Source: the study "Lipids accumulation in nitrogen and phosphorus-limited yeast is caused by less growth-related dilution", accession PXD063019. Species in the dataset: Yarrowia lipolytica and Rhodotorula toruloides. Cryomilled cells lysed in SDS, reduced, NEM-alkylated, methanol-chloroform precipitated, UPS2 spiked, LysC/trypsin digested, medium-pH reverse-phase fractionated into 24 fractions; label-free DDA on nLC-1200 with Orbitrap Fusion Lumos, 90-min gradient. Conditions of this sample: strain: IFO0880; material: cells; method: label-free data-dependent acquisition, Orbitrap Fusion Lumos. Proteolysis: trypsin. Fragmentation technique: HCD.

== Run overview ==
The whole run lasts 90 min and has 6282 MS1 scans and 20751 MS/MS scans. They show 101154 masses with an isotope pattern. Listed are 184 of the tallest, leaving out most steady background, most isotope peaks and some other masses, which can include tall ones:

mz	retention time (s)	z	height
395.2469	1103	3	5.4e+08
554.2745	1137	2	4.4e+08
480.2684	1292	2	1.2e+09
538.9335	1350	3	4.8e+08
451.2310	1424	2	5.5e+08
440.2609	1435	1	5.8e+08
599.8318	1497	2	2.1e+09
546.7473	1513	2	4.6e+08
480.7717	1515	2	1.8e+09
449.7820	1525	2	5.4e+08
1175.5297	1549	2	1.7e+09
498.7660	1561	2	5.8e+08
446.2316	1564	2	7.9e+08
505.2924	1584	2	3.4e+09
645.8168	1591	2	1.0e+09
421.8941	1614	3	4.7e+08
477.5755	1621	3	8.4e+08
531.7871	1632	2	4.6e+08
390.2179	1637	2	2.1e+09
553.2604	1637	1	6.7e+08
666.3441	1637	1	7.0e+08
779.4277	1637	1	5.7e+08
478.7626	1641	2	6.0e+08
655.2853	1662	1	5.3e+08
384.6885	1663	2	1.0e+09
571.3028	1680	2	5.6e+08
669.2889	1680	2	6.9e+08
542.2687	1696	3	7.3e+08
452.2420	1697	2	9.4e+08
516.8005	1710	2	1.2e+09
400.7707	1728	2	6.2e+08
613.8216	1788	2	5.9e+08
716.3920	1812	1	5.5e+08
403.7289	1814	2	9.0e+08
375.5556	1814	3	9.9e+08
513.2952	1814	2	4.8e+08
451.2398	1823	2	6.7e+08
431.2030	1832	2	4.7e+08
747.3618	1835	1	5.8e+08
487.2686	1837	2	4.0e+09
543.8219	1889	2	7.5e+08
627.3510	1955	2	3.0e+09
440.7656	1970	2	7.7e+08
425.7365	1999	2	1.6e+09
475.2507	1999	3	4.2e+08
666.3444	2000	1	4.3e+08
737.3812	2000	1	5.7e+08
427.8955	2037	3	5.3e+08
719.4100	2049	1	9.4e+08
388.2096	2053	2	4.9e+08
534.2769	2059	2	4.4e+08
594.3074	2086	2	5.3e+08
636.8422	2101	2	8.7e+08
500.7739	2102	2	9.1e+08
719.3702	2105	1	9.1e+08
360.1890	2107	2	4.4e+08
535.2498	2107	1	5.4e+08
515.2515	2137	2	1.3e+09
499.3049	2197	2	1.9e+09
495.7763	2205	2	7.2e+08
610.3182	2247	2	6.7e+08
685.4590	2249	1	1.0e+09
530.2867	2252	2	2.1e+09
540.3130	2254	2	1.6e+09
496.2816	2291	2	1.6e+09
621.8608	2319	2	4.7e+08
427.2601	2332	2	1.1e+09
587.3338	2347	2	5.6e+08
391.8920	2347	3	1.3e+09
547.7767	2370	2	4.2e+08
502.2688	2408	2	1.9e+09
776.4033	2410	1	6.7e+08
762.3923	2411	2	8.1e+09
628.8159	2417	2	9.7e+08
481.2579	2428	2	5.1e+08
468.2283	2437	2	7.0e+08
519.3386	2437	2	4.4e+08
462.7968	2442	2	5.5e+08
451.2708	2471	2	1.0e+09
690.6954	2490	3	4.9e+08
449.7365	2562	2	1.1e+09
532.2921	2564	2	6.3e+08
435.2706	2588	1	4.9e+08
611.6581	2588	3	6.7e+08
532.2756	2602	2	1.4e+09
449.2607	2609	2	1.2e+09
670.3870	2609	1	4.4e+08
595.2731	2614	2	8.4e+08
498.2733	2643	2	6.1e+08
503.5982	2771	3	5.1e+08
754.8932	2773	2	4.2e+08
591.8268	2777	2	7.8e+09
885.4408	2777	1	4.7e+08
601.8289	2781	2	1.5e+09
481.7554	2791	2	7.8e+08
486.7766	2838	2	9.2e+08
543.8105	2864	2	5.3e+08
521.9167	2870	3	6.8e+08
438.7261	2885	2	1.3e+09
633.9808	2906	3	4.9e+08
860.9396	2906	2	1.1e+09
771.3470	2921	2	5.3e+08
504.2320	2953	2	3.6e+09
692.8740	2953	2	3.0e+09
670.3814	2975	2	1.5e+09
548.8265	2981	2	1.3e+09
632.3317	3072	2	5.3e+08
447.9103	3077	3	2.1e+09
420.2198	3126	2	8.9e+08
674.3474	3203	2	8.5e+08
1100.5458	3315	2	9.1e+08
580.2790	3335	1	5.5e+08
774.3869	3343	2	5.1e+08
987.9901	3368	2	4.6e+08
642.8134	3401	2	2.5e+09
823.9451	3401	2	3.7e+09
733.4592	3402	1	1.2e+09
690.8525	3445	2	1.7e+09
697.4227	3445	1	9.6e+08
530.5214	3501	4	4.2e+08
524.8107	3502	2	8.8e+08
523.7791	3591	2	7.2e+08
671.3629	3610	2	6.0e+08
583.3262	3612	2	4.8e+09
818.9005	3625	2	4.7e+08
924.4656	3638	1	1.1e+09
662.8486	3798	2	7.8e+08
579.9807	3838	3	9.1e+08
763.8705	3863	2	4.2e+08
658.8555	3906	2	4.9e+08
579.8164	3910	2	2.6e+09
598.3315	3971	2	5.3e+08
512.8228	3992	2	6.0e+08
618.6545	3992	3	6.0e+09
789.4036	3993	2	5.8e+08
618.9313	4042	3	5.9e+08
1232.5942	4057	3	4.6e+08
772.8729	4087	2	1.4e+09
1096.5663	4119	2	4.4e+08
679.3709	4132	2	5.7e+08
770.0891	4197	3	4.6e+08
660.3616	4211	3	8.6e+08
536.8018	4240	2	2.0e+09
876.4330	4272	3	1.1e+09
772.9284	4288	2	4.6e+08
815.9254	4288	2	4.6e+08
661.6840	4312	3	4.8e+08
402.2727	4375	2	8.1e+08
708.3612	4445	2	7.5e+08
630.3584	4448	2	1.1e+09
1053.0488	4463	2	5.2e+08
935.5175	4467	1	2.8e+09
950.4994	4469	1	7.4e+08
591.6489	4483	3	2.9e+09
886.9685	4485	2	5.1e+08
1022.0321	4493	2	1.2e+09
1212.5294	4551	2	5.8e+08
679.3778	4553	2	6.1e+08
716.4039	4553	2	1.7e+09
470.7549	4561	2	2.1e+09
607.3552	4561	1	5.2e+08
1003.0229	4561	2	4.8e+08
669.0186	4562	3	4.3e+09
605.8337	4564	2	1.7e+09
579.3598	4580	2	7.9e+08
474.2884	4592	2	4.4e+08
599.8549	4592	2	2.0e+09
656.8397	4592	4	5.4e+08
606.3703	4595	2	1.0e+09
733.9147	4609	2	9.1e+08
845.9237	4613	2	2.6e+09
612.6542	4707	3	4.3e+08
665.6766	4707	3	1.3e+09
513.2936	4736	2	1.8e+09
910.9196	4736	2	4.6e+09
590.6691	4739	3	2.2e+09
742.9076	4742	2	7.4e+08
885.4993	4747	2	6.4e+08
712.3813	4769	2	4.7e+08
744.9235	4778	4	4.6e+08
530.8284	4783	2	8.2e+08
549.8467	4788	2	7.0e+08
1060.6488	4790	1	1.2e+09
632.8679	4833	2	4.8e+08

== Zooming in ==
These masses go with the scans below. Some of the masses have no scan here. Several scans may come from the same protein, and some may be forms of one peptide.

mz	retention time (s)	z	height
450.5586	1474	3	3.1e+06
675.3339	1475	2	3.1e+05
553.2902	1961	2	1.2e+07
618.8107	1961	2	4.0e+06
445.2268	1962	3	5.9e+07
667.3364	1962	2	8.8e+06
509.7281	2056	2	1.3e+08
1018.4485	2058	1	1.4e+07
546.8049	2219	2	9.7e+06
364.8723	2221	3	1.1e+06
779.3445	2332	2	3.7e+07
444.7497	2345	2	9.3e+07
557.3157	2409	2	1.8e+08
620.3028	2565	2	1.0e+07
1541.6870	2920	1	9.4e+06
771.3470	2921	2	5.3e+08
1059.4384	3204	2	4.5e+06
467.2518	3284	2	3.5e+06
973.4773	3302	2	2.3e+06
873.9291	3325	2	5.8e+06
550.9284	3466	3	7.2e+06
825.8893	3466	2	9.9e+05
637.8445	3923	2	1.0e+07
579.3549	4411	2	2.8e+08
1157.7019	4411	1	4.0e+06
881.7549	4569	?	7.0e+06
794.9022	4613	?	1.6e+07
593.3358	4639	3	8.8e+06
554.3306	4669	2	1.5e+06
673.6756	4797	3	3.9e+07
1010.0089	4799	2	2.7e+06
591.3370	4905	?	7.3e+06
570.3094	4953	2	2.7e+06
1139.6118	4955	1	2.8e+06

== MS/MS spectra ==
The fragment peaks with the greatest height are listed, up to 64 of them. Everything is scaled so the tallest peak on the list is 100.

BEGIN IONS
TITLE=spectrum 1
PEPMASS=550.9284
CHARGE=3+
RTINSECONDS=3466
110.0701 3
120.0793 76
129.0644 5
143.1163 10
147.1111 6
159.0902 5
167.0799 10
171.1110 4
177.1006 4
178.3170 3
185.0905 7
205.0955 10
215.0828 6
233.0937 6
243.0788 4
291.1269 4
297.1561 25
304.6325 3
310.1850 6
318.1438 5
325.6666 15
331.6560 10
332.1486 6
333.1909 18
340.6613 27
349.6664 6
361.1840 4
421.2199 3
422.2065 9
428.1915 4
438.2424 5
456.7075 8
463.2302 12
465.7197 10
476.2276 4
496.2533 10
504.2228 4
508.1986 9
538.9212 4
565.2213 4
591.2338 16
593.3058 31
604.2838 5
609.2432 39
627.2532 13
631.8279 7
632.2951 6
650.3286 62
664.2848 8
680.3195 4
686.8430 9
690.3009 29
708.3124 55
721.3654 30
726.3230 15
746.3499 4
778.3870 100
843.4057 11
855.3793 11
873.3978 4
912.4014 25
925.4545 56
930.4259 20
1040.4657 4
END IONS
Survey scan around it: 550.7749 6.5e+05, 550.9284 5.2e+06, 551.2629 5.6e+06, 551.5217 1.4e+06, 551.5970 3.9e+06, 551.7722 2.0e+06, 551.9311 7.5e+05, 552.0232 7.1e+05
Interpreted peaks: imm. H = 110.07, imm. F = 120.08, int GA = 129.06, y1 = 147.11, imm. W = 159.09, int FG-28 = 177.10, int FG = 205.10, a2 = 233.09, b2-18 = 243.08, y4^2 = 297.16, int GPY = 318.14, y5^2 = 325.67, y2 = 333.19, y6^2 = 361.18, b7-18^2 = 428.19, b8-18^2 = 456.71, y8^2 = 463.23, y3 = 496.25, int GPYW = 504.22, b4-18 = 508.20, y4 = 593.31, b5-18 = 609.24, b5 = 627.25, y5 = 650.33, y12-18^2 = 686.84, b6-18 = 708.31, y6 = 721.37, b6 = 726.32, y7 = 778.39, b7-18 = 855.38, b7 = 873.40, b8-18 = 912.40, y8 = 925.45, b10-18 = 1040.47
Top candidate: EMQHTVFGAGPYWK
Reliability: near certain
Source protein: Cytochrome P450 (AAT19DRAFT_15861, A0A2T0A516)

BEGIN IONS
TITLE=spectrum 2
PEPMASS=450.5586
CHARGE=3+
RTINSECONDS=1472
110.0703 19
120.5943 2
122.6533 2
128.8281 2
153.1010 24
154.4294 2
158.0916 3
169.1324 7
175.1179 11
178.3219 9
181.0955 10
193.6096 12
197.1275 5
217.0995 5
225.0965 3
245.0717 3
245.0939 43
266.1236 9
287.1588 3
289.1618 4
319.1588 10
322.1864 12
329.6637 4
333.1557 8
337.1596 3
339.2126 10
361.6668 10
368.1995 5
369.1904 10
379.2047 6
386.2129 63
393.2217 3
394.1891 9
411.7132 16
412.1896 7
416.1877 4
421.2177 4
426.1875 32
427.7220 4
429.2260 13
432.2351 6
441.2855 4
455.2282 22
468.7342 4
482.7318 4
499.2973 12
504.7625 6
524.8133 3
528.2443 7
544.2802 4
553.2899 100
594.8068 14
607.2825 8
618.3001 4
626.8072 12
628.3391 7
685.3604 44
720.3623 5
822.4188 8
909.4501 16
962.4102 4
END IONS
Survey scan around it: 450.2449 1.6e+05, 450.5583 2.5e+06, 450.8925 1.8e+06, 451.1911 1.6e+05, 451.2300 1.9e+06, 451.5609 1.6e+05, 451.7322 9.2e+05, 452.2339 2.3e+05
Interpreted peaks: imm. H = 110.07, y1-17 = 158.09, int PV-28 = 169.13, y1 = 175.12, b2-64 = 181.10, y4^2 = 193.61, int PV = 197.13, a2 = 217.10, int SH = 225.10, b2 = 245.09, y3 = 289.16, b6^2 = 333.16, b7^2 = 361.67, y4-18 = 368.20, y4-17 = 369.19, y4 = 386.21, y8^2 = 411.71, int PVSH = 421.22, b8^2 = 426.19, p-64^3 = 429.23, y9^2 = 455.23, b9^2 = 482.73, y5 = 499.30, y10^2 = 504.76, b5 = 528.24, y11-18^2 = 544.28, y11^2 = 553.29, y12-64^2 = 594.81, int PVSHGE = 607.28, y12^2 = 626.81, y6 = 628.34, y7 = 685.36, y8 = 822.42, y9 = 909.45
Top candidate: PM(ox)PVSHGEIPGGR
Reliability: near certain
Source protein: Ubiquitin carboxyl-terminal hydrolase (FGENESH: predicted gene_6.153, A0A0K3CFT2)

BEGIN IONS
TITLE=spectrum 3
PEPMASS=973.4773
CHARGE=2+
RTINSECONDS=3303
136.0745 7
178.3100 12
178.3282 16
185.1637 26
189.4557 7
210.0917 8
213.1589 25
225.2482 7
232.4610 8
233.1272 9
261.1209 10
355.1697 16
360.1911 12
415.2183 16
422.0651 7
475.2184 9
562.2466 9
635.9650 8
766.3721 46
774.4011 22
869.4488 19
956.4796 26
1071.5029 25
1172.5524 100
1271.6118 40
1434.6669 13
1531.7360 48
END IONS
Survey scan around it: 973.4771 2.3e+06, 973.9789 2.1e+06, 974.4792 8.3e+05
Interpreted peaks: imm. Y = 136.07, a2 = 185.16, b2 = 213.16, int PY-28 = 233.13, int PY = 261.12, y3 = 355.17, int PYV = 360.19, b4 = 415.22, int DPYV = 475.22, y15^2 = 766.37, b7 = 774.40, y9 = 869.45, y10 = 956.48, y11 = 1071.50, y12 = 1172.55, y13 = 1271.61, y15 = 1531.74
Top candidate: VLSDPYVTDSSGTGIVHQA
Reliability: near certain
Source protein: Isoleucine--tRNA ligase, cytoplasmic (AAT19DRAFT_13446, A0A2T0AEL0)

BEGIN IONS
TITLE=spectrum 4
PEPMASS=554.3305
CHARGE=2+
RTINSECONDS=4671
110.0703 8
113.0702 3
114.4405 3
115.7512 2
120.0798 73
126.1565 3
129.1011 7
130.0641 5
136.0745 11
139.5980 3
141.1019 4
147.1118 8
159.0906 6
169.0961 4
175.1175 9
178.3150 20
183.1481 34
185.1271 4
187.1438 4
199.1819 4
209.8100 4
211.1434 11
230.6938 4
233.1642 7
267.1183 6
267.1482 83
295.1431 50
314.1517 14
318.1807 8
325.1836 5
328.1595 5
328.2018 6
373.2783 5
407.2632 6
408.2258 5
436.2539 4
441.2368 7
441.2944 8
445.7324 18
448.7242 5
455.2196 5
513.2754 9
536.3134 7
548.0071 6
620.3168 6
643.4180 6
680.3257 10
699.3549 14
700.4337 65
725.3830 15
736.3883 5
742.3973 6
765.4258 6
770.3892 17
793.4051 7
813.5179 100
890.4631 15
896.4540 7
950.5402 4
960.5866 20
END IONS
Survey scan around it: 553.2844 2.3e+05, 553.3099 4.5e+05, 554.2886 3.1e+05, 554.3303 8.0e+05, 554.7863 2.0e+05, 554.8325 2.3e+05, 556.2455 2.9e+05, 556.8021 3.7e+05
Interpreted peaks: imm. F = 120.08, y1-18 = 129.10, y1 = 147.11, int AL = 185.13, a2 = 267.15, b2 = 295.14, int FLG = 318.18, int GQAA = 328.16, y3 = 373.28, y8^2 = 407.26, b3 = 408.23, y6 = 643.42, y7 = 700.43, y8 = 813.52, y9 = 960.59
Top candidate: FFLGQAALLK
Reliability: near certain
Source protein: Isoleucine--tRNA ligase, cytoplasmic (AAT19DRAFT_13446, A0A2T0AEL0)

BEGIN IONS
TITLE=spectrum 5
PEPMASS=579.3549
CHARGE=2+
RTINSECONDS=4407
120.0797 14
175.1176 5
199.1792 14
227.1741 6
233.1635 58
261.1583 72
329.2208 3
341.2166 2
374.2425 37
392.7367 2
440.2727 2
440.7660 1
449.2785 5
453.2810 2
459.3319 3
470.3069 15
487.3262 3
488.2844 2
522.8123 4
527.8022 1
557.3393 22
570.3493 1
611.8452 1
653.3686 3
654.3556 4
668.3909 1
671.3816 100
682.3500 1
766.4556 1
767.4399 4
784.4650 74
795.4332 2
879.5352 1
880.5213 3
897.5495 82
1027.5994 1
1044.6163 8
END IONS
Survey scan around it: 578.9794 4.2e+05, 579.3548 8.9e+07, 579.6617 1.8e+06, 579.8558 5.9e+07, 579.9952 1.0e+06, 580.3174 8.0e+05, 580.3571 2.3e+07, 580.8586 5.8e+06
Interpreted peaks: imm. F = 120.08, y1 = 175.12, int LI-28 = 199.18, int LI = 227.17, a2 = 233.16, b2 = 261.16, int LIN = 341.22, b3 = 374.24, y7^2 = 392.74, y8-18^2 = 440.27, y8-17^2 = 440.77, y8^2 = 449.28, y4-17 = 453.28, a4 = 459.33, y4 = 470.31, b4 = 487.33, int FLIN = 488.28, y9^2 = 522.81, y5 = 557.34, p-18^2 = 570.35, y6-18 = 653.37, y6-17 = 654.36, y6 = 671.38, y7-18 = 766.46, b7-18 = 767.44, y7 = 784.47, y8-18 = 879.54, y8-17 = 880.52, y8 = 897.55, y9-17 = 1027.60, y9 = 1044.62
Top candidate: LFLINSPVVR
Reliability: near certain
Source protein: Isoleucine--tRNA ligase, cytoplasmic (AAT19DRAFT_13446, A0A2T0AEL0)

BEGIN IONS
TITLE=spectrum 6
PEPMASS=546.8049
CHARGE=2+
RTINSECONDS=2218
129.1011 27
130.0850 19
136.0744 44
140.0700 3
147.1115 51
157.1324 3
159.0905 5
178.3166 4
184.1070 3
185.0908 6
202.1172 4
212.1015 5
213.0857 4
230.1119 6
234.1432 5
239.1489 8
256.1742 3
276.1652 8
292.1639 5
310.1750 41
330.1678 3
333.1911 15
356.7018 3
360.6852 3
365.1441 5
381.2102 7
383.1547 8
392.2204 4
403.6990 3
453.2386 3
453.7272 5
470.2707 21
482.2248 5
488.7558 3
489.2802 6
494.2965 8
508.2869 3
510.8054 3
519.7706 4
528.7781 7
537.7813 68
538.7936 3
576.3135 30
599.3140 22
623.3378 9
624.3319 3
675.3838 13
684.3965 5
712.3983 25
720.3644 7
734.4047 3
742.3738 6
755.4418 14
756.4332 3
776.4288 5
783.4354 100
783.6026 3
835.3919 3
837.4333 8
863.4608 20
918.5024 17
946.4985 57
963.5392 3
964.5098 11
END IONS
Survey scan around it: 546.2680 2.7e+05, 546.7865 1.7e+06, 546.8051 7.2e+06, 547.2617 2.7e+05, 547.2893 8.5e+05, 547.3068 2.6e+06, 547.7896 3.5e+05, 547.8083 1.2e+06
Interpreted peaks: y1-18 = 129.10, y1-17 = 130.09, imm. Y = 136.07, y1 = 147.11, b2-17 = 239.15, b2 = 256.17, y2-18 = 292.16, y2 = 310.18, b6^2 = 356.70, y6-18^2 = 360.69, y3 = 381.21, b7^2 = 392.22, b4-17 = 453.24, b4 = 470.27, y8-17^2 = 488.76, y4 = 494.30, b5 = 599.31, y5 = 623.34, b6 = 712.40, a7 = 755.44, b7 = 783.44, y7 = 837.43, a8 = 918.50, b8 = 946.50
Top candidate: VRVDELAYK
Reliability: near certain
Source protein: Cytochrome P450 (AAT19DRAFT_15861, A0A2T0A516)
Probably co-isolated: QTSTVSGVWK, charge 2, m/z 546.79; its peaks: b2 = 230.11, y2 = 333.19, y4 = 489.28, y5 = 576.31, y6 = 675.38, y7 = 776.43, y8 = 863.46, y9 = 964.51

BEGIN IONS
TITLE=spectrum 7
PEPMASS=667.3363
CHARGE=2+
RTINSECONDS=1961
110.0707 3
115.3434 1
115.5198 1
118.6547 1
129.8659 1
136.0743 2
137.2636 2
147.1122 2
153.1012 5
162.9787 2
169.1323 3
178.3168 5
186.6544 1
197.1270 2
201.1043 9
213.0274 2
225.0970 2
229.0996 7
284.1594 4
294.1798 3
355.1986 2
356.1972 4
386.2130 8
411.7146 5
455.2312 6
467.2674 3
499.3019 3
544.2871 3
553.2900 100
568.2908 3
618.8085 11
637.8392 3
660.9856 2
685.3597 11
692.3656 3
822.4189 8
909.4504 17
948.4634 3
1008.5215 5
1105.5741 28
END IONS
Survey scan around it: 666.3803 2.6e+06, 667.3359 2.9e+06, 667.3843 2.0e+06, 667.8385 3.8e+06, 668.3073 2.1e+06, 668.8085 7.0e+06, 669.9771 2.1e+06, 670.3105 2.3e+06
Against scan 2, the neutral mass is about 16.00 Da lighter. Shared peaks include scan 2's y4, y5, y7, y8, y8^2, y9, y9^2 and y11^2. Moved by the same mass, divided by the ion's charge: that scan's b2 to 229.10, y12^2 to 618.81.
Interpreted peaks: imm. H = 110.07, int PV-28 = 169.13, int PV = 197.13, a2 = 201.10, int SH = 225.10, b2 = 229.10, int PVS = 284.16, y4 = 386.21, y8^2 = 411.71, y9^2 = 455.23, y5 = 499.30, y11-18^2 = 544.29, y11^2 = 553.29, y12^2 = 618.81, y7 = 685.36, y8 = 822.42, y9 = 909.45, b9 = 948.46, y10 = 1008.52, y11 = 1105.57
Top candidate: PMPVSHGEIPGGR
Reliability: near certain
Source protein: Ubiquitin carboxyl-terminal hydrolase (FGENESH: predicted gene_6.153, A0A0K3CFT2)

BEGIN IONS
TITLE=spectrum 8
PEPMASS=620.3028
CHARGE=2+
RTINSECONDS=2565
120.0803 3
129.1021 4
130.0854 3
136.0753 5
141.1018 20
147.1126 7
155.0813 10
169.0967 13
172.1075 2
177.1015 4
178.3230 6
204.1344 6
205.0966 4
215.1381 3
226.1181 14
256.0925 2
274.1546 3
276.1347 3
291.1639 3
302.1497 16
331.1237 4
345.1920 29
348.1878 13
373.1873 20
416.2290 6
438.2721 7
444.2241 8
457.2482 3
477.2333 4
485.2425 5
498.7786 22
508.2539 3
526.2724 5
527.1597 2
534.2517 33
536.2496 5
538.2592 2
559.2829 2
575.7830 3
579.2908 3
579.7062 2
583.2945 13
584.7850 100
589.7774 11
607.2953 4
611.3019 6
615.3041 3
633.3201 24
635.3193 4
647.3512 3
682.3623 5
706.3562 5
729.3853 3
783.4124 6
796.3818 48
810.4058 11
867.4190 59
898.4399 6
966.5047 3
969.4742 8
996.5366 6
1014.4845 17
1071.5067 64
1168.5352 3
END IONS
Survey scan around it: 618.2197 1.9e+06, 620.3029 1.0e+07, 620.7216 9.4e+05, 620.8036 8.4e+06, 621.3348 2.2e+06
Interpreted peaks: imm. F = 120.08, y1-18 = 129.10, y1-17 = 130.09, imm. Y = 136.08, a2 = 141.10, y1 = 147.11, int PG = 155.08, b2 = 169.10, int GF-28 = 177.10, y2 = 204.13, int GF = 205.10, b3 = 226.12, int GFA = 276.13, y3 = 291.16, int PGF = 302.15, int GEGS = 331.12, a4 = 345.19, y4 = 348.19, b4 = 373.19, a5 = 416.23, b5 = 444.22, y5 = 477.23, y6 = 534.25, int PGFAY = 536.25, y12-18^2 = 575.78, y12^2 = 584.79, p-18^2 = 611.30, y7-18 = 615.30, y7 = 633.32, int PGFAYV = 635.32, b7 = 706.36, y8 = 796.38, y9 = 867.42, y10 = 1014.48, y11 = 1071.51
Top candidate: APGFAYVGEGSGK
Reliability: near certain
Source protein: Mitochondrial carrier domain-containing protein (FGENESH: predicted gene_16.21, A0A0K3CNC5)

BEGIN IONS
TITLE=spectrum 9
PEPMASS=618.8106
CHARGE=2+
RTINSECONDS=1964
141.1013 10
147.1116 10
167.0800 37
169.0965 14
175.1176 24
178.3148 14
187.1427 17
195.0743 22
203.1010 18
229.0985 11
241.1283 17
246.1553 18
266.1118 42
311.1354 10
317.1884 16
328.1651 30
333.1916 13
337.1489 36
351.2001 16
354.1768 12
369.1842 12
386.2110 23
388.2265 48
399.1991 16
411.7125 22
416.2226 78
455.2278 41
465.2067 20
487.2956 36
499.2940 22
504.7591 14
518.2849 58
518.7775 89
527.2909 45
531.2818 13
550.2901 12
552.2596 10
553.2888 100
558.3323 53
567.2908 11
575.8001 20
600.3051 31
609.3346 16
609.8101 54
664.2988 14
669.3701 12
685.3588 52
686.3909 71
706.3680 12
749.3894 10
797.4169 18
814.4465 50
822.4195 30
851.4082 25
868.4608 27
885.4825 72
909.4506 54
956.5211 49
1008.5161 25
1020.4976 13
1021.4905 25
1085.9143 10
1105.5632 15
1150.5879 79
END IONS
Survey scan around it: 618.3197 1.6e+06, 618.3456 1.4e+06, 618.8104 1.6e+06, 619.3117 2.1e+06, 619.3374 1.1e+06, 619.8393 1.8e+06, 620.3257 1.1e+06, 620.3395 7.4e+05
Relative to scan 7, the neutral mass is about 97.05 Da lighter. The two peak together, so the shorter may have broken off the longer in the ion source. Recurring here: that scan's y7, y8, y8^2, y9, y9^2, y10, y11 and y11^2. Moved by the same mass: that scan's b9 to 851.41 (b8 here).
Interpreted peaks: y1 = 175.12, b2 = 229.10, b3 = 328.17, y4-17 = 369.18, y4 = 386.21, y8^2 = 411.71, y9^2 = 455.23, y5 = 499.29, y10^2 = 504.76, b5 = 552.26, y11^2 = 553.29, p-18^2 = 609.81, y7 = 685.36, y8 = 822.42, b8 = 851.41, y9 = 909.45, y10 = 1008.52, y11 = 1105.56
Top candidate: MPVSHGEIPGGR
Reliability: near certain
Source protein: Ubiquitin carboxyl-terminal hydrolase (FGENESH: predicted gene_6.153, A0A0K3CFT2)

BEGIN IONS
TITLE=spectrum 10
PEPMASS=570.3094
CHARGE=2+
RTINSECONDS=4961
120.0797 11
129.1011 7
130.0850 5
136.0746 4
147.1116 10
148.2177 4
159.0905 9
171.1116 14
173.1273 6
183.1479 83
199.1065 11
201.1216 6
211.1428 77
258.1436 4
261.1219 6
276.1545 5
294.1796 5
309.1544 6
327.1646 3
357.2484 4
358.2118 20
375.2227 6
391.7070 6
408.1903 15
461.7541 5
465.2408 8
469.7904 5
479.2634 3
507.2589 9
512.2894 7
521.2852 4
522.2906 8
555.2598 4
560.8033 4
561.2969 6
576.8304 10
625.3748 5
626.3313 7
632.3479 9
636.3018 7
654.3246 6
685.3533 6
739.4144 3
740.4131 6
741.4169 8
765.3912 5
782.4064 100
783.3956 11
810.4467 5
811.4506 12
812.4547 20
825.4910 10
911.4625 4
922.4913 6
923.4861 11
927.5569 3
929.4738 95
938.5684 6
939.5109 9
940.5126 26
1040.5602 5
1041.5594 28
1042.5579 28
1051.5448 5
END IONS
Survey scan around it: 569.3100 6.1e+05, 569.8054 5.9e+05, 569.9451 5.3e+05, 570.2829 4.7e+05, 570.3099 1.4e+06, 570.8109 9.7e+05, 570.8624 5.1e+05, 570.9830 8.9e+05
Interpreted peaks: imm. F = 120.08, y1-18 = 129.10, y1-17 = 130.09, imm. Y = 136.07, y1 = 147.11, a2 = 183.15, b2 = 211.14, y2-18 = 258.14, int PY = 261.12, y2 = 276.15, b3 = 358.21, y3 = 375.22, y6^2 = 391.71, int FPY = 408.19, y7^2 = 465.24, int PYFV = 507.26, y4 = 522.29, int FPYF = 555.26, int PYFVE = 636.30, y5 = 685.35, b6 = 765.39, y6 = 782.41, y7-18 = 911.46, y7 = 929.47, y8 = 1042.56
Top candidate: PLFPYFVEK
Reliability: near certain
Source protein: Isoleucine--tRNA ligase, cytoplasmic (AAT19DRAFT_13446, A0A2T0AEL0)

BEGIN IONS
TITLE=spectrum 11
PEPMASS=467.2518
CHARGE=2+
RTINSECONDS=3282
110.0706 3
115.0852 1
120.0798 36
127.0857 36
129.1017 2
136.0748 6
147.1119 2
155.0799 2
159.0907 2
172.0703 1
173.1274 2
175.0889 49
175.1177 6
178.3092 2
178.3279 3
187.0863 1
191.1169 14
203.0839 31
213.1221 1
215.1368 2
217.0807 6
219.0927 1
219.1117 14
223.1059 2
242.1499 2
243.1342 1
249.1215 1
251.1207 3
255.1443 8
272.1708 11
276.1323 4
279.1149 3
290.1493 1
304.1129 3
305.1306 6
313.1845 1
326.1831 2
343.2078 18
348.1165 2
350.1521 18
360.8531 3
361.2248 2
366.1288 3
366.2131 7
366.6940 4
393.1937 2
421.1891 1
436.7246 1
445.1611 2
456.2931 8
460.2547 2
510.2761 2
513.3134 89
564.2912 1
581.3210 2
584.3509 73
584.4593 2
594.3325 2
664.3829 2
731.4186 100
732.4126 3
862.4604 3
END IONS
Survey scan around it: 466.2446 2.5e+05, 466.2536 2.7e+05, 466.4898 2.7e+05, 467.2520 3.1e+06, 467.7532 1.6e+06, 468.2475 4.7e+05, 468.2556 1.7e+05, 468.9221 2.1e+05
Interpreted peaks: imm. F = 120.08, a2 = 175.09, y1 = 175.12, int FA-28 = 191.12, b2 = 203.08, int FA = 219.11, int AGL = 242.15, int MF-28 = 251.12, y2-17 = 255.14, y2 = 272.17, int FAG = 276.13, int MF = 279.11, int AGLA = 313.18, y3-17 = 326.18, y3 = 343.21, b3 = 350.15, y7^2 = 366.21, a4 = 393.19, b4 = 421.19, y4 = 456.29, y5 = 513.31, y6 = 584.35, y7 = 731.42, y8 = 862.46
Top candidate: AMFAGLAPR
Reliability: near certain
Source protein: Mitochondrial carrier domain-containing protein (FGENESH: predicted gene_16.21, A0A0K3CNC5)

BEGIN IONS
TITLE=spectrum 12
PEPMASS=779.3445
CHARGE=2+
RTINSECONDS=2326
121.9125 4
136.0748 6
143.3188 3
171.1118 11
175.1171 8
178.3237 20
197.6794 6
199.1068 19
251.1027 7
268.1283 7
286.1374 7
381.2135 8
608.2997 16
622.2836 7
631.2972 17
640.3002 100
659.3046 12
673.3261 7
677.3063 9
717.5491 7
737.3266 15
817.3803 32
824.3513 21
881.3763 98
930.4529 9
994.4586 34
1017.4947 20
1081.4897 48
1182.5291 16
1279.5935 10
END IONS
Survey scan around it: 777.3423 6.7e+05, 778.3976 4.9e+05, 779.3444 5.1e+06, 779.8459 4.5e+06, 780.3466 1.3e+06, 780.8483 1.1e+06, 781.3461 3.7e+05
Interpreted peaks: imm. Y = 136.07, int LG = 171.11, y1 = 175.12, int PT = 199.11, a2 = 251.10, int PTS-18 = 268.13, int PTS = 286.14, y12-64^2 = 608.30, y12-18^2 = 631.30, y12^2 = 640.30, b6-18 = 659.30, y6-64 = 673.33, b6 = 677.31, y6 = 737.33, y8-64 = 817.38, y7 = 824.35, y8 = 881.38, y9 = 994.46, y10-64 = 1017.49, y10 = 1081.49, y11 = 1182.53, y12 = 1279.59
Top candidate: YDPTSLGSSNVM(ox)DR
Reliability: near certain
Source protein: Isoleucine--tRNA ligase, cytoplasmic (AAT19DRAFT_13446, A0A2T0AEL0)

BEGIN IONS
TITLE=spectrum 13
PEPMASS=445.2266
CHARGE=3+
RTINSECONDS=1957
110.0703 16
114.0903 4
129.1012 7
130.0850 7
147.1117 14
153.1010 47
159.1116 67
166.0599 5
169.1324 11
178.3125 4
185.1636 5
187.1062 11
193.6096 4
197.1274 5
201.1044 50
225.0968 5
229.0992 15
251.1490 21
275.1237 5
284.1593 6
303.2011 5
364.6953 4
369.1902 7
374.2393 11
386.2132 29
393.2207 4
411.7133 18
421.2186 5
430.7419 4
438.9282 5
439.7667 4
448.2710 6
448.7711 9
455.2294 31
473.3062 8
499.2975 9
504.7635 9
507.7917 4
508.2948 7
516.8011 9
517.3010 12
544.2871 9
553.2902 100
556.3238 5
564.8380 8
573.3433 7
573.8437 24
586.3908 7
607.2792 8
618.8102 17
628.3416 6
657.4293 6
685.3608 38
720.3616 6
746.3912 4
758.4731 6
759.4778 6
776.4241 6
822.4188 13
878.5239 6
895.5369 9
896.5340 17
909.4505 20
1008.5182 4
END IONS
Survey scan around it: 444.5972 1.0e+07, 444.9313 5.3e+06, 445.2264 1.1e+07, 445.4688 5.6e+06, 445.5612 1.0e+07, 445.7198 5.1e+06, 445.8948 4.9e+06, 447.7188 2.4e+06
The same neutral mass as scan 7, at another charge and at about the same time. Recurring here: that scan's y7, y8, y8^2, y9, y9^2, y10, y11^2 and y12^2.
Interpreted peaks: imm. H = 110.07, int VS-28 = 159.11, int PV-28 = 169.13, int VS = 187.11, y4^2 = 193.61, int PV = 197.13, a2 = 201.10, int SH = 225.10, b2 = 229.10, int PVS = 284.16, y4-17 = 369.19, y4 = 386.21, y8^2 = 411.71, int PVSH = 421.22, y9^2 = 455.23, y5 = 499.30, y10^2 = 504.76, y11-18^2 = 544.29, y11^2 = 553.29, int PVSHGE = 607.28, y12^2 = 618.81, y6 = 628.34, y7 = 685.36, y8 = 822.42, y9 = 909.45, y10 = 1008.52
Top candidate: PMPVSHGEIPGGR
Reliability: near certain
Source protein: Ubiquitin carboxyl-terminal hydrolase (FGENESH: predicted gene_6.153, A0A0K3CFT2)

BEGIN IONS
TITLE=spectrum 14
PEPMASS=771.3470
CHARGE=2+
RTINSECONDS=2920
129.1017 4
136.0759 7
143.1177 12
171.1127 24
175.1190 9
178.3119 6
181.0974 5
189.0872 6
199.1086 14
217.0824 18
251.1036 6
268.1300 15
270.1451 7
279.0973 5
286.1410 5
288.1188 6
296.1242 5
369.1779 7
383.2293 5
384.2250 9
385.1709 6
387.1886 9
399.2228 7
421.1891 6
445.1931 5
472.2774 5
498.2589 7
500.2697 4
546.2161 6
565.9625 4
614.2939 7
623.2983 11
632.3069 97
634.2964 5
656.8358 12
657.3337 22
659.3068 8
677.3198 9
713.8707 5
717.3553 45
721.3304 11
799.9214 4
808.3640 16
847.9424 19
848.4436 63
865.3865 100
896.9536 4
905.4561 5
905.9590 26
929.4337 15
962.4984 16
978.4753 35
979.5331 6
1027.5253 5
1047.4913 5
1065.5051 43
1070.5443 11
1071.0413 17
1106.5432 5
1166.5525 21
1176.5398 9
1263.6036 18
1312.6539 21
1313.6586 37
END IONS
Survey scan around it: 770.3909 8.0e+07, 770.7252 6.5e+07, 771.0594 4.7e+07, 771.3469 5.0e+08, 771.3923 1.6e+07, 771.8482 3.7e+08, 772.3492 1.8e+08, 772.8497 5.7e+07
Against scan 12, the neutral mass is about 16.00 Da lighter. Shared peaks include scan 12's b6 and y1. Shifted by that mass: scan 12's y6 to 721.33, y7 to 808.36, y8 to 865.39, y9 to 978.48, y10 to 1065.51.
Interpreted peaks: imm. Y = 136.08, y1 = 175.12, int PT-18 = 181.10, int TS = 189.09, int PT = 199.11, a2 = 251.10, int PTS-18 = 268.13, b2 = 279.10, int PTS = 286.14, int PTSL = 399.22, y3 = 421.19, b5-18 = 546.22, y12-18^2 = 623.30, y12^2 = 632.31, y5 = 634.30, b6-18 = 659.31, b6 = 677.32, y6 = 721.33, y7 = 808.36, y8 = 865.39, y9 = 978.48, y10-18 = 1047.49, y10 = 1065.51, y11 = 1166.55, y12 = 1263.60
Top candidate: YDPTSLGSSNVMDR
Reliability: near certain
Source protein: Isoleucine--tRNA ligase, cytoplasmic (AAT19DRAFT_13446, A0A2T0AEL0)
Probably co-isolated: VASEIDPTALPSAKPDPSSPSSR, charge 3, m/z 770.39; its peaks: b2 = 171.11, b4 = 387.19, b5 = 500.27, y7 = 717.36, y9 = 929.43, y13 = 1312.65

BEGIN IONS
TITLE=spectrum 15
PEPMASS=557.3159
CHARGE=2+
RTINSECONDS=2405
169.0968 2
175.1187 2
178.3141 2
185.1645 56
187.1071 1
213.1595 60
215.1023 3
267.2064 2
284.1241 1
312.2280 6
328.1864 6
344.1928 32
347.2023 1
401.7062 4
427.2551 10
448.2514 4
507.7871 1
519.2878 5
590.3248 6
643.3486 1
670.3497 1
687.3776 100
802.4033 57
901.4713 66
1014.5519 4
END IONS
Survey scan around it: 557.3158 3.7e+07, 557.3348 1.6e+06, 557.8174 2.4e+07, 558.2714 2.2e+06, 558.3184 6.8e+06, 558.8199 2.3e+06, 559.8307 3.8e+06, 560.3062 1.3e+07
Interpreted peaks: int PA = 169.10, y1 = 175.12, a2 = 185.16, int VD-28 = 187.11, b2 = 213.16, int VD = 215.10, int DPA = 284.12, b3 = 312.23, int LVD = 328.19, y7^2 = 344.19, y3 = 347.20, y8^2 = 401.71, b4 = 427.26, y4 = 448.25, y10^2 = 507.79, y5 = 519.29, y6 = 590.32, y7-17 = 670.35, y7 = 687.38, y8 = 802.40, y9 = 901.47, y10 = 1014.55
Top candidate: VLVDPAATTAR
Reliability: near certain
Source protein: RHTO0S02e06084g1_1 (RHTO0S_02e06084g, A0A061APR7)

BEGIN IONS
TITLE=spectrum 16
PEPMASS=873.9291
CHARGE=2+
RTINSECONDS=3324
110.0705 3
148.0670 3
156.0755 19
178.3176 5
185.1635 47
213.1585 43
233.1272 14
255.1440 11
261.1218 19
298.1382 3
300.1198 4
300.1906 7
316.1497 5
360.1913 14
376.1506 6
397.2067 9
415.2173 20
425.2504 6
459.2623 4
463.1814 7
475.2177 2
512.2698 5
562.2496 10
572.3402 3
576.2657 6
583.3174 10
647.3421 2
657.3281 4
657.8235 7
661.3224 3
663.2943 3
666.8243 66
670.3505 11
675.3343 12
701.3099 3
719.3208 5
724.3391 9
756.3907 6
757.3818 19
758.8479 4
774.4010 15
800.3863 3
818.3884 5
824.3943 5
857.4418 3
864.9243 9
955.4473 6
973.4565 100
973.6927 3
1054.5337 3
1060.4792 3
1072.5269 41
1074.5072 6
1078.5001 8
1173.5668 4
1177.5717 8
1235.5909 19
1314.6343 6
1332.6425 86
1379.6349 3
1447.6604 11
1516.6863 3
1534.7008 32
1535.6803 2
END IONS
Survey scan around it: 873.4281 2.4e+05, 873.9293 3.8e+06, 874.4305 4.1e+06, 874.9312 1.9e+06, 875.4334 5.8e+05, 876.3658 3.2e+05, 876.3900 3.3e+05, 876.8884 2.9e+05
Against scan 3, the neutral mass is about 199.10 Da lighter. Recurring here: that scan's b2, b4 and b7. Shifted by that mass: that scan's y3 to 156.08 (y1 here), y9 to 670.35 (y7 here), y10 to 757.38 (y8 here), y12 to 973.46 (y10 here), y13 to 1072.53 (y11 here).
Interpreted peaks: imm. H = 110.07, y1 = 156.08, a2 = 185.16, b2 = 213.16, int PY-28 = 233.13, y2 = 255.14, int PY = 261.12, int LSD-18 = 298.14, int SDP = 300.12, b3 = 300.19, int LSD = 316.15, int PYV = 360.19, int DPY = 376.15, b4-18 = 397.21, b4 = 415.22, y4 = 425.25, int SDPY = 463.18, int DPYV = 475.22, b5 = 512.27, int PYVTD = 576.27, y6 = 583.32, a6 = 647.34, b6-18 = 657.33, y13-18^2 = 657.82, int PYVTDS = 663.29, y13^2 = 666.82, y7 = 670.35, b6 = 675.33, y14^2 = 724.34, b7-18 = 756.39, y8 = 757.38, y15-18^2 = 758.85, b7 = 774.40, y16^2 = 824.39, b8-18 = 857.44, p-18^2 = 864.92, y10-18 = 955.45, y10 = 973.46, y11 = 1072.53, y12 = 1235.59, y13-18 = 1314.63, y13 = 1332.64, b14 = 1379.63, y14 = 1447.66, y15-18 = 1516.69, y15 = 1534.70
Top candidate: VLSDPYVTDSSGTGIVH
Reliability: near certain
Source protein: Isoleucine--tRNA ligase, cytoplasmic (AAT19DRAFT_13446, A0A2T0AEL0)

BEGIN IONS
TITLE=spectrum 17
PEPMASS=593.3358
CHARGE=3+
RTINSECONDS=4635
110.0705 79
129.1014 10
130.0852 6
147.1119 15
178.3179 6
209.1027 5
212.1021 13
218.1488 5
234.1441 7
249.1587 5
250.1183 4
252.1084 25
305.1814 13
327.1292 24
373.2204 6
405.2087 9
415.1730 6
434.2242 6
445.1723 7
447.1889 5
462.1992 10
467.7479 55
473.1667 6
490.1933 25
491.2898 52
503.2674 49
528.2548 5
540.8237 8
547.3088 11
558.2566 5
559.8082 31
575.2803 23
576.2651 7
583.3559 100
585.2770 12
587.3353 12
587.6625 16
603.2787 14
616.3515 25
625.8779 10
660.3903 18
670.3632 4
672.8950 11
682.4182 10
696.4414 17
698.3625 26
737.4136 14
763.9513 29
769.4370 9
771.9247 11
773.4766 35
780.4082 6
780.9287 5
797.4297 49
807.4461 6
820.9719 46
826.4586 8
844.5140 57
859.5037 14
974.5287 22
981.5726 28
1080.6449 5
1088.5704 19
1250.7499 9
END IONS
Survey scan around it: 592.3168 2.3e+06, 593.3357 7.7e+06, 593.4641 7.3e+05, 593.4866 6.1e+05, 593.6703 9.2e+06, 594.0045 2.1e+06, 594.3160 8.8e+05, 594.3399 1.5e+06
Interpreted peaks: imm. H = 110.07, y1-18 = 129.10, y1-17 = 130.09, y1 = 147.11, y4-17^2 = 209.10, y2 = 218.15, b2 = 252.11, y3 = 305.18, b3 = 415.17, y4 = 434.22, b8^2 = 467.75, y9^2 = 491.29, b9^2 = 503.27, b4 = 528.25, y10^2 = 540.82, y5 = 547.31, b10^2 = 559.81, b5 = 585.28, p-18^3 = 587.34, p-17^3 = 587.66, b11^2 = 616.35, y12^2 = 625.88, y6 = 660.39, a6 = 670.36, b12^2 = 672.90, y13^2 = 682.42, b6 = 698.36, b13^2 = 737.41, y14^2 = 763.95, a7 = 769.44, b14-18^2 = 771.92, y7 = 773.48, b7-17 = 780.41, b14^2 = 780.93, b7 = 797.43, b15-18^2 = 807.45, y15^2 = 820.97, y8 = 844.51, y9 = 981.57, y10 = 1080.64, y12 = 1250.75
Top candidate: HNYIGLVHALLLESAK
Reliability: near certain
Source protein: Ubiquitin carboxyl-terminal hydrolase (FGENESH: predicted gene_6.153, A0A0K3CFT2)

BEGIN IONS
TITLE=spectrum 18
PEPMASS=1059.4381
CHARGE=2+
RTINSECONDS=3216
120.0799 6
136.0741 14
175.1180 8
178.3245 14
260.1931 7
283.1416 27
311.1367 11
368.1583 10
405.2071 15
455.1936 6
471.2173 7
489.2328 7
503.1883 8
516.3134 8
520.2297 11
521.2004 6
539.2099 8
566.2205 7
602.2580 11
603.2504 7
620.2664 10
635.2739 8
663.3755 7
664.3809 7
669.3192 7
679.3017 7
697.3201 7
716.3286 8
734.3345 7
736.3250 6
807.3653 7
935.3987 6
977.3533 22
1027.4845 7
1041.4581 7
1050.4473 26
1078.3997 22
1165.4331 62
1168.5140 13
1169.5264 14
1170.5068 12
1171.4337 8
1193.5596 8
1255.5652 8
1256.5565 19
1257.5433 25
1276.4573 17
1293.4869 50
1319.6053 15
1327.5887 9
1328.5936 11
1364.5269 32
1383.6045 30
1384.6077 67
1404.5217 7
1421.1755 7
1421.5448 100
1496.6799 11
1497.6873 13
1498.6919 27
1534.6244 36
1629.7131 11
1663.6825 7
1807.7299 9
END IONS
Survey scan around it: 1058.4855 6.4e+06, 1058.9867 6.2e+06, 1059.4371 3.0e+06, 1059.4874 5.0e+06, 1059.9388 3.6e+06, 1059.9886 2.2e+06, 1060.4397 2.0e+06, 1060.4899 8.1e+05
Interpreted peaks: imm. F = 120.08, imm. Y = 136.07, y1 = 175.12, a2 = 283.14, b2 = 311.14, b3 = 368.16, y3 = 405.21, b4 = 455.19, y4 = 520.23, b5-18 = 566.22, a6 = 669.32, b6-18 = 679.30, b6 = 697.32, b7-18 = 736.33, b8-18 = 807.37, y7 = 977.35, y8 = 1078.40, y9 = 1165.43, y10-17 = 1276.46, y10 = 1293.49, y11 = 1364.53, y12-17 = 1404.52, y12 = 1421.54, y13 = 1534.62, y14 = 1663.68, y16 = 1807.73
Top candidate: YFGSELGAQSTC(nem)NDDTER
Reliability: near certain
Source protein: RHTO0S18e00474g1_1 (RHTO0S_18e00474g, A0A061BEP9)
Probably co-isolated: VSNSTMIGASGDM(ox)ADFQQIK, charge 2, m/z 1058.49; its peaks: y2 = 260.19, y4 = 516.31, b6 = 620.27, y5 = 663.38, y10 = 1168.51, y13 = 1383.60

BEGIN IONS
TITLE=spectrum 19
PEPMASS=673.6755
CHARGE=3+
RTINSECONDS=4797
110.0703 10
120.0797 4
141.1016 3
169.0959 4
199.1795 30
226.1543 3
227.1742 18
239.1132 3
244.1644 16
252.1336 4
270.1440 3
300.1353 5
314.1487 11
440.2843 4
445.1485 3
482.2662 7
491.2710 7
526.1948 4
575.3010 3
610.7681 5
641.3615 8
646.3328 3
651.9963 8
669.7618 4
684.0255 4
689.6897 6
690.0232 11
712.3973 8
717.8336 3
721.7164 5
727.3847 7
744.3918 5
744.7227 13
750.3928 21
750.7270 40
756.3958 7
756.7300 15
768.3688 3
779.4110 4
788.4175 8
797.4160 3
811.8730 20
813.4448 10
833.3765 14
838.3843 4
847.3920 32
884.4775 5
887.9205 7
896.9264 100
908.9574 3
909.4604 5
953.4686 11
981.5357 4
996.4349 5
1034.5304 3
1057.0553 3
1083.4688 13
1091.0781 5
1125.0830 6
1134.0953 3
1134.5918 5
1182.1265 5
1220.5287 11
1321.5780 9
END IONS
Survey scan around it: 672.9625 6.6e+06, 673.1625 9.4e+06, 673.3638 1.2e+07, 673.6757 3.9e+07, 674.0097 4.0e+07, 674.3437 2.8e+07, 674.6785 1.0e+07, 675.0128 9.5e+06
Interpreted peaks: imm. H = 110.07, imm. F = 120.08, a2 = 199.18, b2 = 227.17, y8^2 = 610.77, y10^2 = 717.83, y12^2 = 811.87, y5 = 833.38, y13-18^2 = 838.38, y13^2 = 847.39, y14-18^2 = 887.92, y14^2 = 896.93, y15^2 = 953.47, y6 = 996.43, y7 = 1083.47, y8 = 1220.53, y9 = 1321.58
Top candidate: IIVASTLTHSYPFC(nem)WR
Reliability: near certain
Source protein: Isoleucine--tRNA ligase, cytoplasmic (AAT19DRAFT_13446, A0A2T0AEL0)
Probably co-isolated: HTTLRPTTATSFSSSLQHLLSLPATASNPVPK, charge 5, m/z 672.96; its peaks: b2 = 239.11, y2 = 244.16, y4 = 440.28, y6 = 641.36, y7 = 712.40, y8 = 813.44, y9 = 884.48, y10 = 981.54

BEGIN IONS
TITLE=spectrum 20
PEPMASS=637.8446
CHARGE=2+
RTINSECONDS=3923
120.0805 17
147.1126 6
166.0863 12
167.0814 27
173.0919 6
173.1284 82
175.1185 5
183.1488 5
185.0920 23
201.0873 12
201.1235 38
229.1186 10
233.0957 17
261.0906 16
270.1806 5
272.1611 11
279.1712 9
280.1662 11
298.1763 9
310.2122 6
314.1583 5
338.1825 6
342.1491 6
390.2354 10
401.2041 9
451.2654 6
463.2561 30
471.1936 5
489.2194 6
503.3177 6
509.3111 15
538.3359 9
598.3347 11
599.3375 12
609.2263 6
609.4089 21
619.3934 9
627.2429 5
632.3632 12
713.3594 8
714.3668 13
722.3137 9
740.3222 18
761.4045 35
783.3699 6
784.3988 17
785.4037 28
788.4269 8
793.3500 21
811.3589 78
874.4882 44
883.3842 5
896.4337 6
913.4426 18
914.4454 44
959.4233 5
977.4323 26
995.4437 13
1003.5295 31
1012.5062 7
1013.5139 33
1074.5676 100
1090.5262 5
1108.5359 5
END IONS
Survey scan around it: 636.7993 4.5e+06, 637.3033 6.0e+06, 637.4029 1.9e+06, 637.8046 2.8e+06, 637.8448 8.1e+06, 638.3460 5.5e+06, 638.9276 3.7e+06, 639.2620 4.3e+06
Interpreted peaks: y1 = 147.11, a2 = 173.13, b2 = 201.12, b3 = 272.16, y4 = 390.24, b4 = 401.20, y5 = 503.32, y6 = 632.36, y7 = 761.40, y8 = 874.49, y9 = 1003.53, y10 = 1074.57
Top candidate: SIAELEELSGVK
Reliability: near certain
Source protein: Isoleucine--tRNA ligase, cytoplasmic (AAT19DRAFT_13446, A0A2T0AEL0)

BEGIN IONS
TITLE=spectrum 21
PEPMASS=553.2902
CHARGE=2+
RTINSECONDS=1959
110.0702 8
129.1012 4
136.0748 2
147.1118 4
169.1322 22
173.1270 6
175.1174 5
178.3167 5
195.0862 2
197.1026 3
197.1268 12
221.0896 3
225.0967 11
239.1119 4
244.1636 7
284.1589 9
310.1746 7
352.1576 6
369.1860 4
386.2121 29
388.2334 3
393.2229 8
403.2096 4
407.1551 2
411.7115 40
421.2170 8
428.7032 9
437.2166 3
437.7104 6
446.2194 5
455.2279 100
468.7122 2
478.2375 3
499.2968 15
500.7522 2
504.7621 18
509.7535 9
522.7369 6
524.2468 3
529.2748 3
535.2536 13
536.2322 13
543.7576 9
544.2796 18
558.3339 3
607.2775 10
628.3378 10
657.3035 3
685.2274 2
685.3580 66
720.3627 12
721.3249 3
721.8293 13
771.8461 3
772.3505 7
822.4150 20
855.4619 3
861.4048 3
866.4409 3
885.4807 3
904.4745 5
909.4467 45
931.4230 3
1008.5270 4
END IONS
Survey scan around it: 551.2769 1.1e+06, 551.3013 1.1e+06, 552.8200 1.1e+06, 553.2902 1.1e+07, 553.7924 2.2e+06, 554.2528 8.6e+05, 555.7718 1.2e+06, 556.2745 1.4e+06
Against scan 9, this peptide measures about 131.04 Da lighter. The two peak together, so the shorter may have broken off the longer in the ion source. The peaks in common include scan 9's y4, y5, y7, y8, y8^2, y9, y9^2 and y10^2. Shifted by that mass: that scan's b3 to 197.13 (b2 here), b5 to 421.22 (b4 here), b8 to 720.36 (b7 here).
Interpreted peaks: imm. H = 110.07, a2 = 169.13, y1 = 175.12, int HG = 195.09, int SH-28 = 197.10, b2 = 197.13, int SH = 225.10, b3 = 284.16, y4-17 = 369.19, y4 = 386.21, a4 = 393.22, b4-18 = 403.21, y8^2 = 411.71, b4 = 421.22, y9-18^2 = 446.22, y9^2 = 455.23, b5 = 478.24, y5 = 499.30, y10^2 = 504.76, p-18^2 = 544.28, b6 = 607.28, y6 = 628.34, y7 = 685.36, b7 = 720.36, y8 = 822.42, y9 = 909.45
Top candidate: PVSHGEIPGGR
Reliability: near certain
Source protein: Ubiquitin carboxyl-terminal hydrolase (FGENESH: predicted gene_6.153, A0A0K3CFT2)

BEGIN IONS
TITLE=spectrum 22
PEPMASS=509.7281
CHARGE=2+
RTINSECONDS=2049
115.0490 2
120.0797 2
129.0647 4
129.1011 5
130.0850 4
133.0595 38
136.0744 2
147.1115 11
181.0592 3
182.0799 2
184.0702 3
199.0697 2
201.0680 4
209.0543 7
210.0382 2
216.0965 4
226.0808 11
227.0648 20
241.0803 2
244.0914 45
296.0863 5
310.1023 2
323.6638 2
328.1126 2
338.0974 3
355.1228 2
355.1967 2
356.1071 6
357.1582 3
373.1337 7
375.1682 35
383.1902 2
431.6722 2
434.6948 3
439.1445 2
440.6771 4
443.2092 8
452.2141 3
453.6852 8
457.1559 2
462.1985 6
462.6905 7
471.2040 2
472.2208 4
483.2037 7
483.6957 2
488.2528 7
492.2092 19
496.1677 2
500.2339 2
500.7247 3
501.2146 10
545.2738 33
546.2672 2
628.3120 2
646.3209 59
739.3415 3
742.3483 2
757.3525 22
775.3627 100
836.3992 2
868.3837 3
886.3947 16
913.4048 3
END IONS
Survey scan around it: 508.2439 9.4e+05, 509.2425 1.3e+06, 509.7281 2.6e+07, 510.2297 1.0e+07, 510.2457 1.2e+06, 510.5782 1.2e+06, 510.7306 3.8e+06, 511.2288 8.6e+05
Interpreted peaks: y1-18 = 129.10, y1-17 = 130.09, y1 = 147.11, a2 = 216.10, b2-18 = 226.08, b2-17 = 227.06, b2 = 244.09, y5^2 = 323.66, b3-18 = 355.12, b3-17 = 356.11, y2-18 = 357.16, b3 = 373.13, y2 = 375.17, y7-18^2 = 443.21, y7^2 = 452.21, b4-17 = 457.16, y3 = 488.25, p-18^2 = 500.72, p-17^2 = 501.21, y4 = 545.27, y5-18 = 628.31, y5 = 646.32, y6-18 = 757.35, y6 = 775.36, y7-17 = 886.39
Top candidate: DQETGLC(nem)K
Reliability: near certain
Source protein: Eukaryotic translation initiation factor 3 subunit G (TIF35, A0A061ADG0)

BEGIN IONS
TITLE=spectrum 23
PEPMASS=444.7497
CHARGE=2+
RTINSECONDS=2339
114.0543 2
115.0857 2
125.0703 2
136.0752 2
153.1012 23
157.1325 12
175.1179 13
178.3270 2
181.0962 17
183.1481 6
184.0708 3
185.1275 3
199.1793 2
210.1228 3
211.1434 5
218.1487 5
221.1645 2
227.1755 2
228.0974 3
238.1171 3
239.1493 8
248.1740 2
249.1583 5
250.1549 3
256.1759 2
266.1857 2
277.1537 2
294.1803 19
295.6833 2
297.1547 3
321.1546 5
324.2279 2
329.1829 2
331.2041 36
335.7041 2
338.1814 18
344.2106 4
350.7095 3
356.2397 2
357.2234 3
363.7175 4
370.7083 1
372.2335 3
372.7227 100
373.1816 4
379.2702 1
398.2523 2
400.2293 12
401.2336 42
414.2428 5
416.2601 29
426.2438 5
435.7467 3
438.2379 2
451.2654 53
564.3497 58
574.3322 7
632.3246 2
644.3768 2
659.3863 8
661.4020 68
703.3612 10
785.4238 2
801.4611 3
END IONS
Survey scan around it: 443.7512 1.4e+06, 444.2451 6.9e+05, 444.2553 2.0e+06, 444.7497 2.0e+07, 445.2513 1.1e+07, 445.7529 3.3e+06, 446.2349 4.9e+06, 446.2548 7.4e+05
Interpreted peaks: imm. Y = 136.08, int T(-h2o)P-28 = 153.10, y1 = 175.12, int T(-h2o)P = 181.10, int PL-28 = 183.15, int LI-28 = 199.18, int PL = 211.14, int LI = 227.18, b3 = 228.10, int GT(-h2o)P = 238.12, int IY-28 = 249.16, int IY = 277.15, int T(-h2o)PL = 294.18, y2-17 = 321.15, int PLI = 324.23, y5^2 = 331.20, y2 = 338.18, y6-18^2 = 363.72, y6^2 = 372.72, y7^2 = 401.23, p-18^2 = 435.75, b5 = 438.24, y3 = 451.27, y4 = 564.35, y5-17 = 644.38, y5 = 661.40, y7 = 801.46
Top candidate: SGT(-h2o)PLIYR
Reliability: very likely
Source protein: Isoleucine--tRNA ligase, cytoplasmic (AAT19DRAFT_13446, A0A2T0AEL0)

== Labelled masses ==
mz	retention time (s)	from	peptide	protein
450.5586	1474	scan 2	PM(ox)PVSHGEIPGGR	Ubiquitin carboxyl-terminal hydrolase (A0A0K3CFT2)
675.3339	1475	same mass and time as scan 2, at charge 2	PM(ox)PVSHGEIPGGR	Ubiquitin carboxyl-terminal hydrolase (A0A0K3CFT2)
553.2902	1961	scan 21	PVSHGEIPGGR	Ubiquitin carboxyl-terminal hydrolase (A0A0K3CFT2)
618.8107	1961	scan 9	MPVSHGEIPGGR	Ubiquitin carboxyl-terminal hydrolase (A0A0K3CFT2)
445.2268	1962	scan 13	PMPVSHGEIPGGR	Ubiquitin carboxyl-terminal hydrolase (A0A0K3CFT2)
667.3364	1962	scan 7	PMPVSHGEIPGGR	Ubiquitin carboxyl-terminal hydrolase (A0A0K3CFT2)
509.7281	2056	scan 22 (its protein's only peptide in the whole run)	DQETGLC(nem)K	TIF35 (rests on one peptide)
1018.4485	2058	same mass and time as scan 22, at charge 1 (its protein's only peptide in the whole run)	DQETGLC(nem)K	TIF35 (rests on one peptide)
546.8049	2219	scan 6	VRVDELAYK	Cytochrome P450 (A0A2T0A516)
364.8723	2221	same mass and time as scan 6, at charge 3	VRVDELAYK	Cytochrome P450 (A0A2T0A516)
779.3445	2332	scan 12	YDPTSLGSSNVM(ox)DR	Isoleucine--tRNA ligase, cytoplasmic (A0A2T0AEL0)
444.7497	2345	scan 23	SGT(-h2o)PLIYR	Isoleucine--tRNA ligase, cytoplasmic (A0A2T0AEL0)
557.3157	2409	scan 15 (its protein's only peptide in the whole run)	VLVDPAATTAR	RHTO0S02e06084g1_1 (A0A061APR7) (rests on one peptide)
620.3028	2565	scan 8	APGFAYVGEGSGK	Mitochondrial carrier domain-containing protein (A0A0K3CNC5)
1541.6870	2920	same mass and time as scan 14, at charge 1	YDPTSLGSSNVMDR	Isoleucine--tRNA ligase, cytoplasmic (A0A2T0AEL0)
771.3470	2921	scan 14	YDPTSLGSSNVMDR	Isoleucine--tRNA ligase, cytoplasmic (A0A2T0AEL0)
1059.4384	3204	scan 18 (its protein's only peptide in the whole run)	YFGSELGAQSTC(nem)NDDTER	RHTO0S18e00474g1_1 (A0A061BEP9) (rests on one peptide)
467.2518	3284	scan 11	AMFAGLAPR	Mitochondrial carrier domain-containing protein (A0A0K3CNC5)
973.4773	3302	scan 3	VLSDPYVTDSSGTGIVHQA	Isoleucine--tRNA ligase, cytoplasmic (A0A2T0AEL0)
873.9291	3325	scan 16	VLSDPYVTDSSGTGIVH	Isoleucine--tRNA ligase, cytoplasmic (A0A2T0AEL0)
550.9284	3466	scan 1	EMQHTVFGAGPYWK	Cytochrome P450 (A0A2T0A516)
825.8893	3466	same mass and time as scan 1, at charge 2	EMQHTVFGAGPYWK	Cytochrome P450 (A0A2T0A516)
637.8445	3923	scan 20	SIAELEELSGVK	Isoleucine--tRNA ligase, cytoplasmic (A0A2T0AEL0)
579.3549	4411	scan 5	LFLINSPVVR	Isoleucine--tRNA ligase, cytoplasmic (A0A2T0AEL0)
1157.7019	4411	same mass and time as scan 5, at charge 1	LFLINSPVVR	Isoleucine--tRNA ligase, cytoplasmic (A0A2T0AEL0)
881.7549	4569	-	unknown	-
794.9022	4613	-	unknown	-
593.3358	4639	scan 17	HNYIGLVHALLLESAK	Ubiquitin carboxyl-terminal hydrolase (A0A0K3CFT2)
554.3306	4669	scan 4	FFLGQAALLK	Isoleucine--tRNA ligase, cytoplasmic (A0A2T0AEL0)
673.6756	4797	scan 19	IIVASTLTHSYPFC(nem)WR	Isoleucine--tRNA ligase, cytoplasmic (A0A2T0AEL0)
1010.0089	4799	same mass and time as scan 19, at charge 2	IIVASTLTHSYPFC(nem)WR	Isoleucine--tRNA ligase, cytoplasmic (A0A2T0AEL0)
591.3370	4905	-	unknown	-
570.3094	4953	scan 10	PLFPYFVEK	Isoleucine--tRNA ligase, cytoplasmic (A0A2T0AEL0)
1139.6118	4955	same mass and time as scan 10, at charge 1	PLFPYFVEK	Isoleucine--tRNA ligase, cytoplasmic (A0A2T0AEL0)

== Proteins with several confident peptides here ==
- Scans 1 and 6: 2 peptides of Cytochrome P450 (AAT19DRAFT_15861, A0A2T0A516). These scans cover residues 110-123 and 158-166 of its 525 residues.
- Scans 2, 7, 9, 13, 17 and 21: 4 peptides of Ubiquitin carboxyl-terminal hydrolase (FGENESH: predicted gene_6.153, A0A0K3CFT2). These scans cover residues 184-196 and 280-295 of its 328 residues.
- Scans 3, 4, 5, 10, 12, 14, 16, 19, 20 and 23: 9 peptides of Isoleucine--tRNA ligase, cytoplasmic (AAT19DRAFT_13446, A0A2T0AEL0). These scans cover residues 312-320, 328-346, 408-431, 504-515, 664-673, 701-710 and 719-732 of its 1117 residues.
- Scans 8 and 11: 2 peptides of Mitochondrial carrier domain-containing protein (FGENESH: predicted gene_16.21, A0A0K3CNC5). These scans cover residues 251-263 and 442-450 of its 487 residues.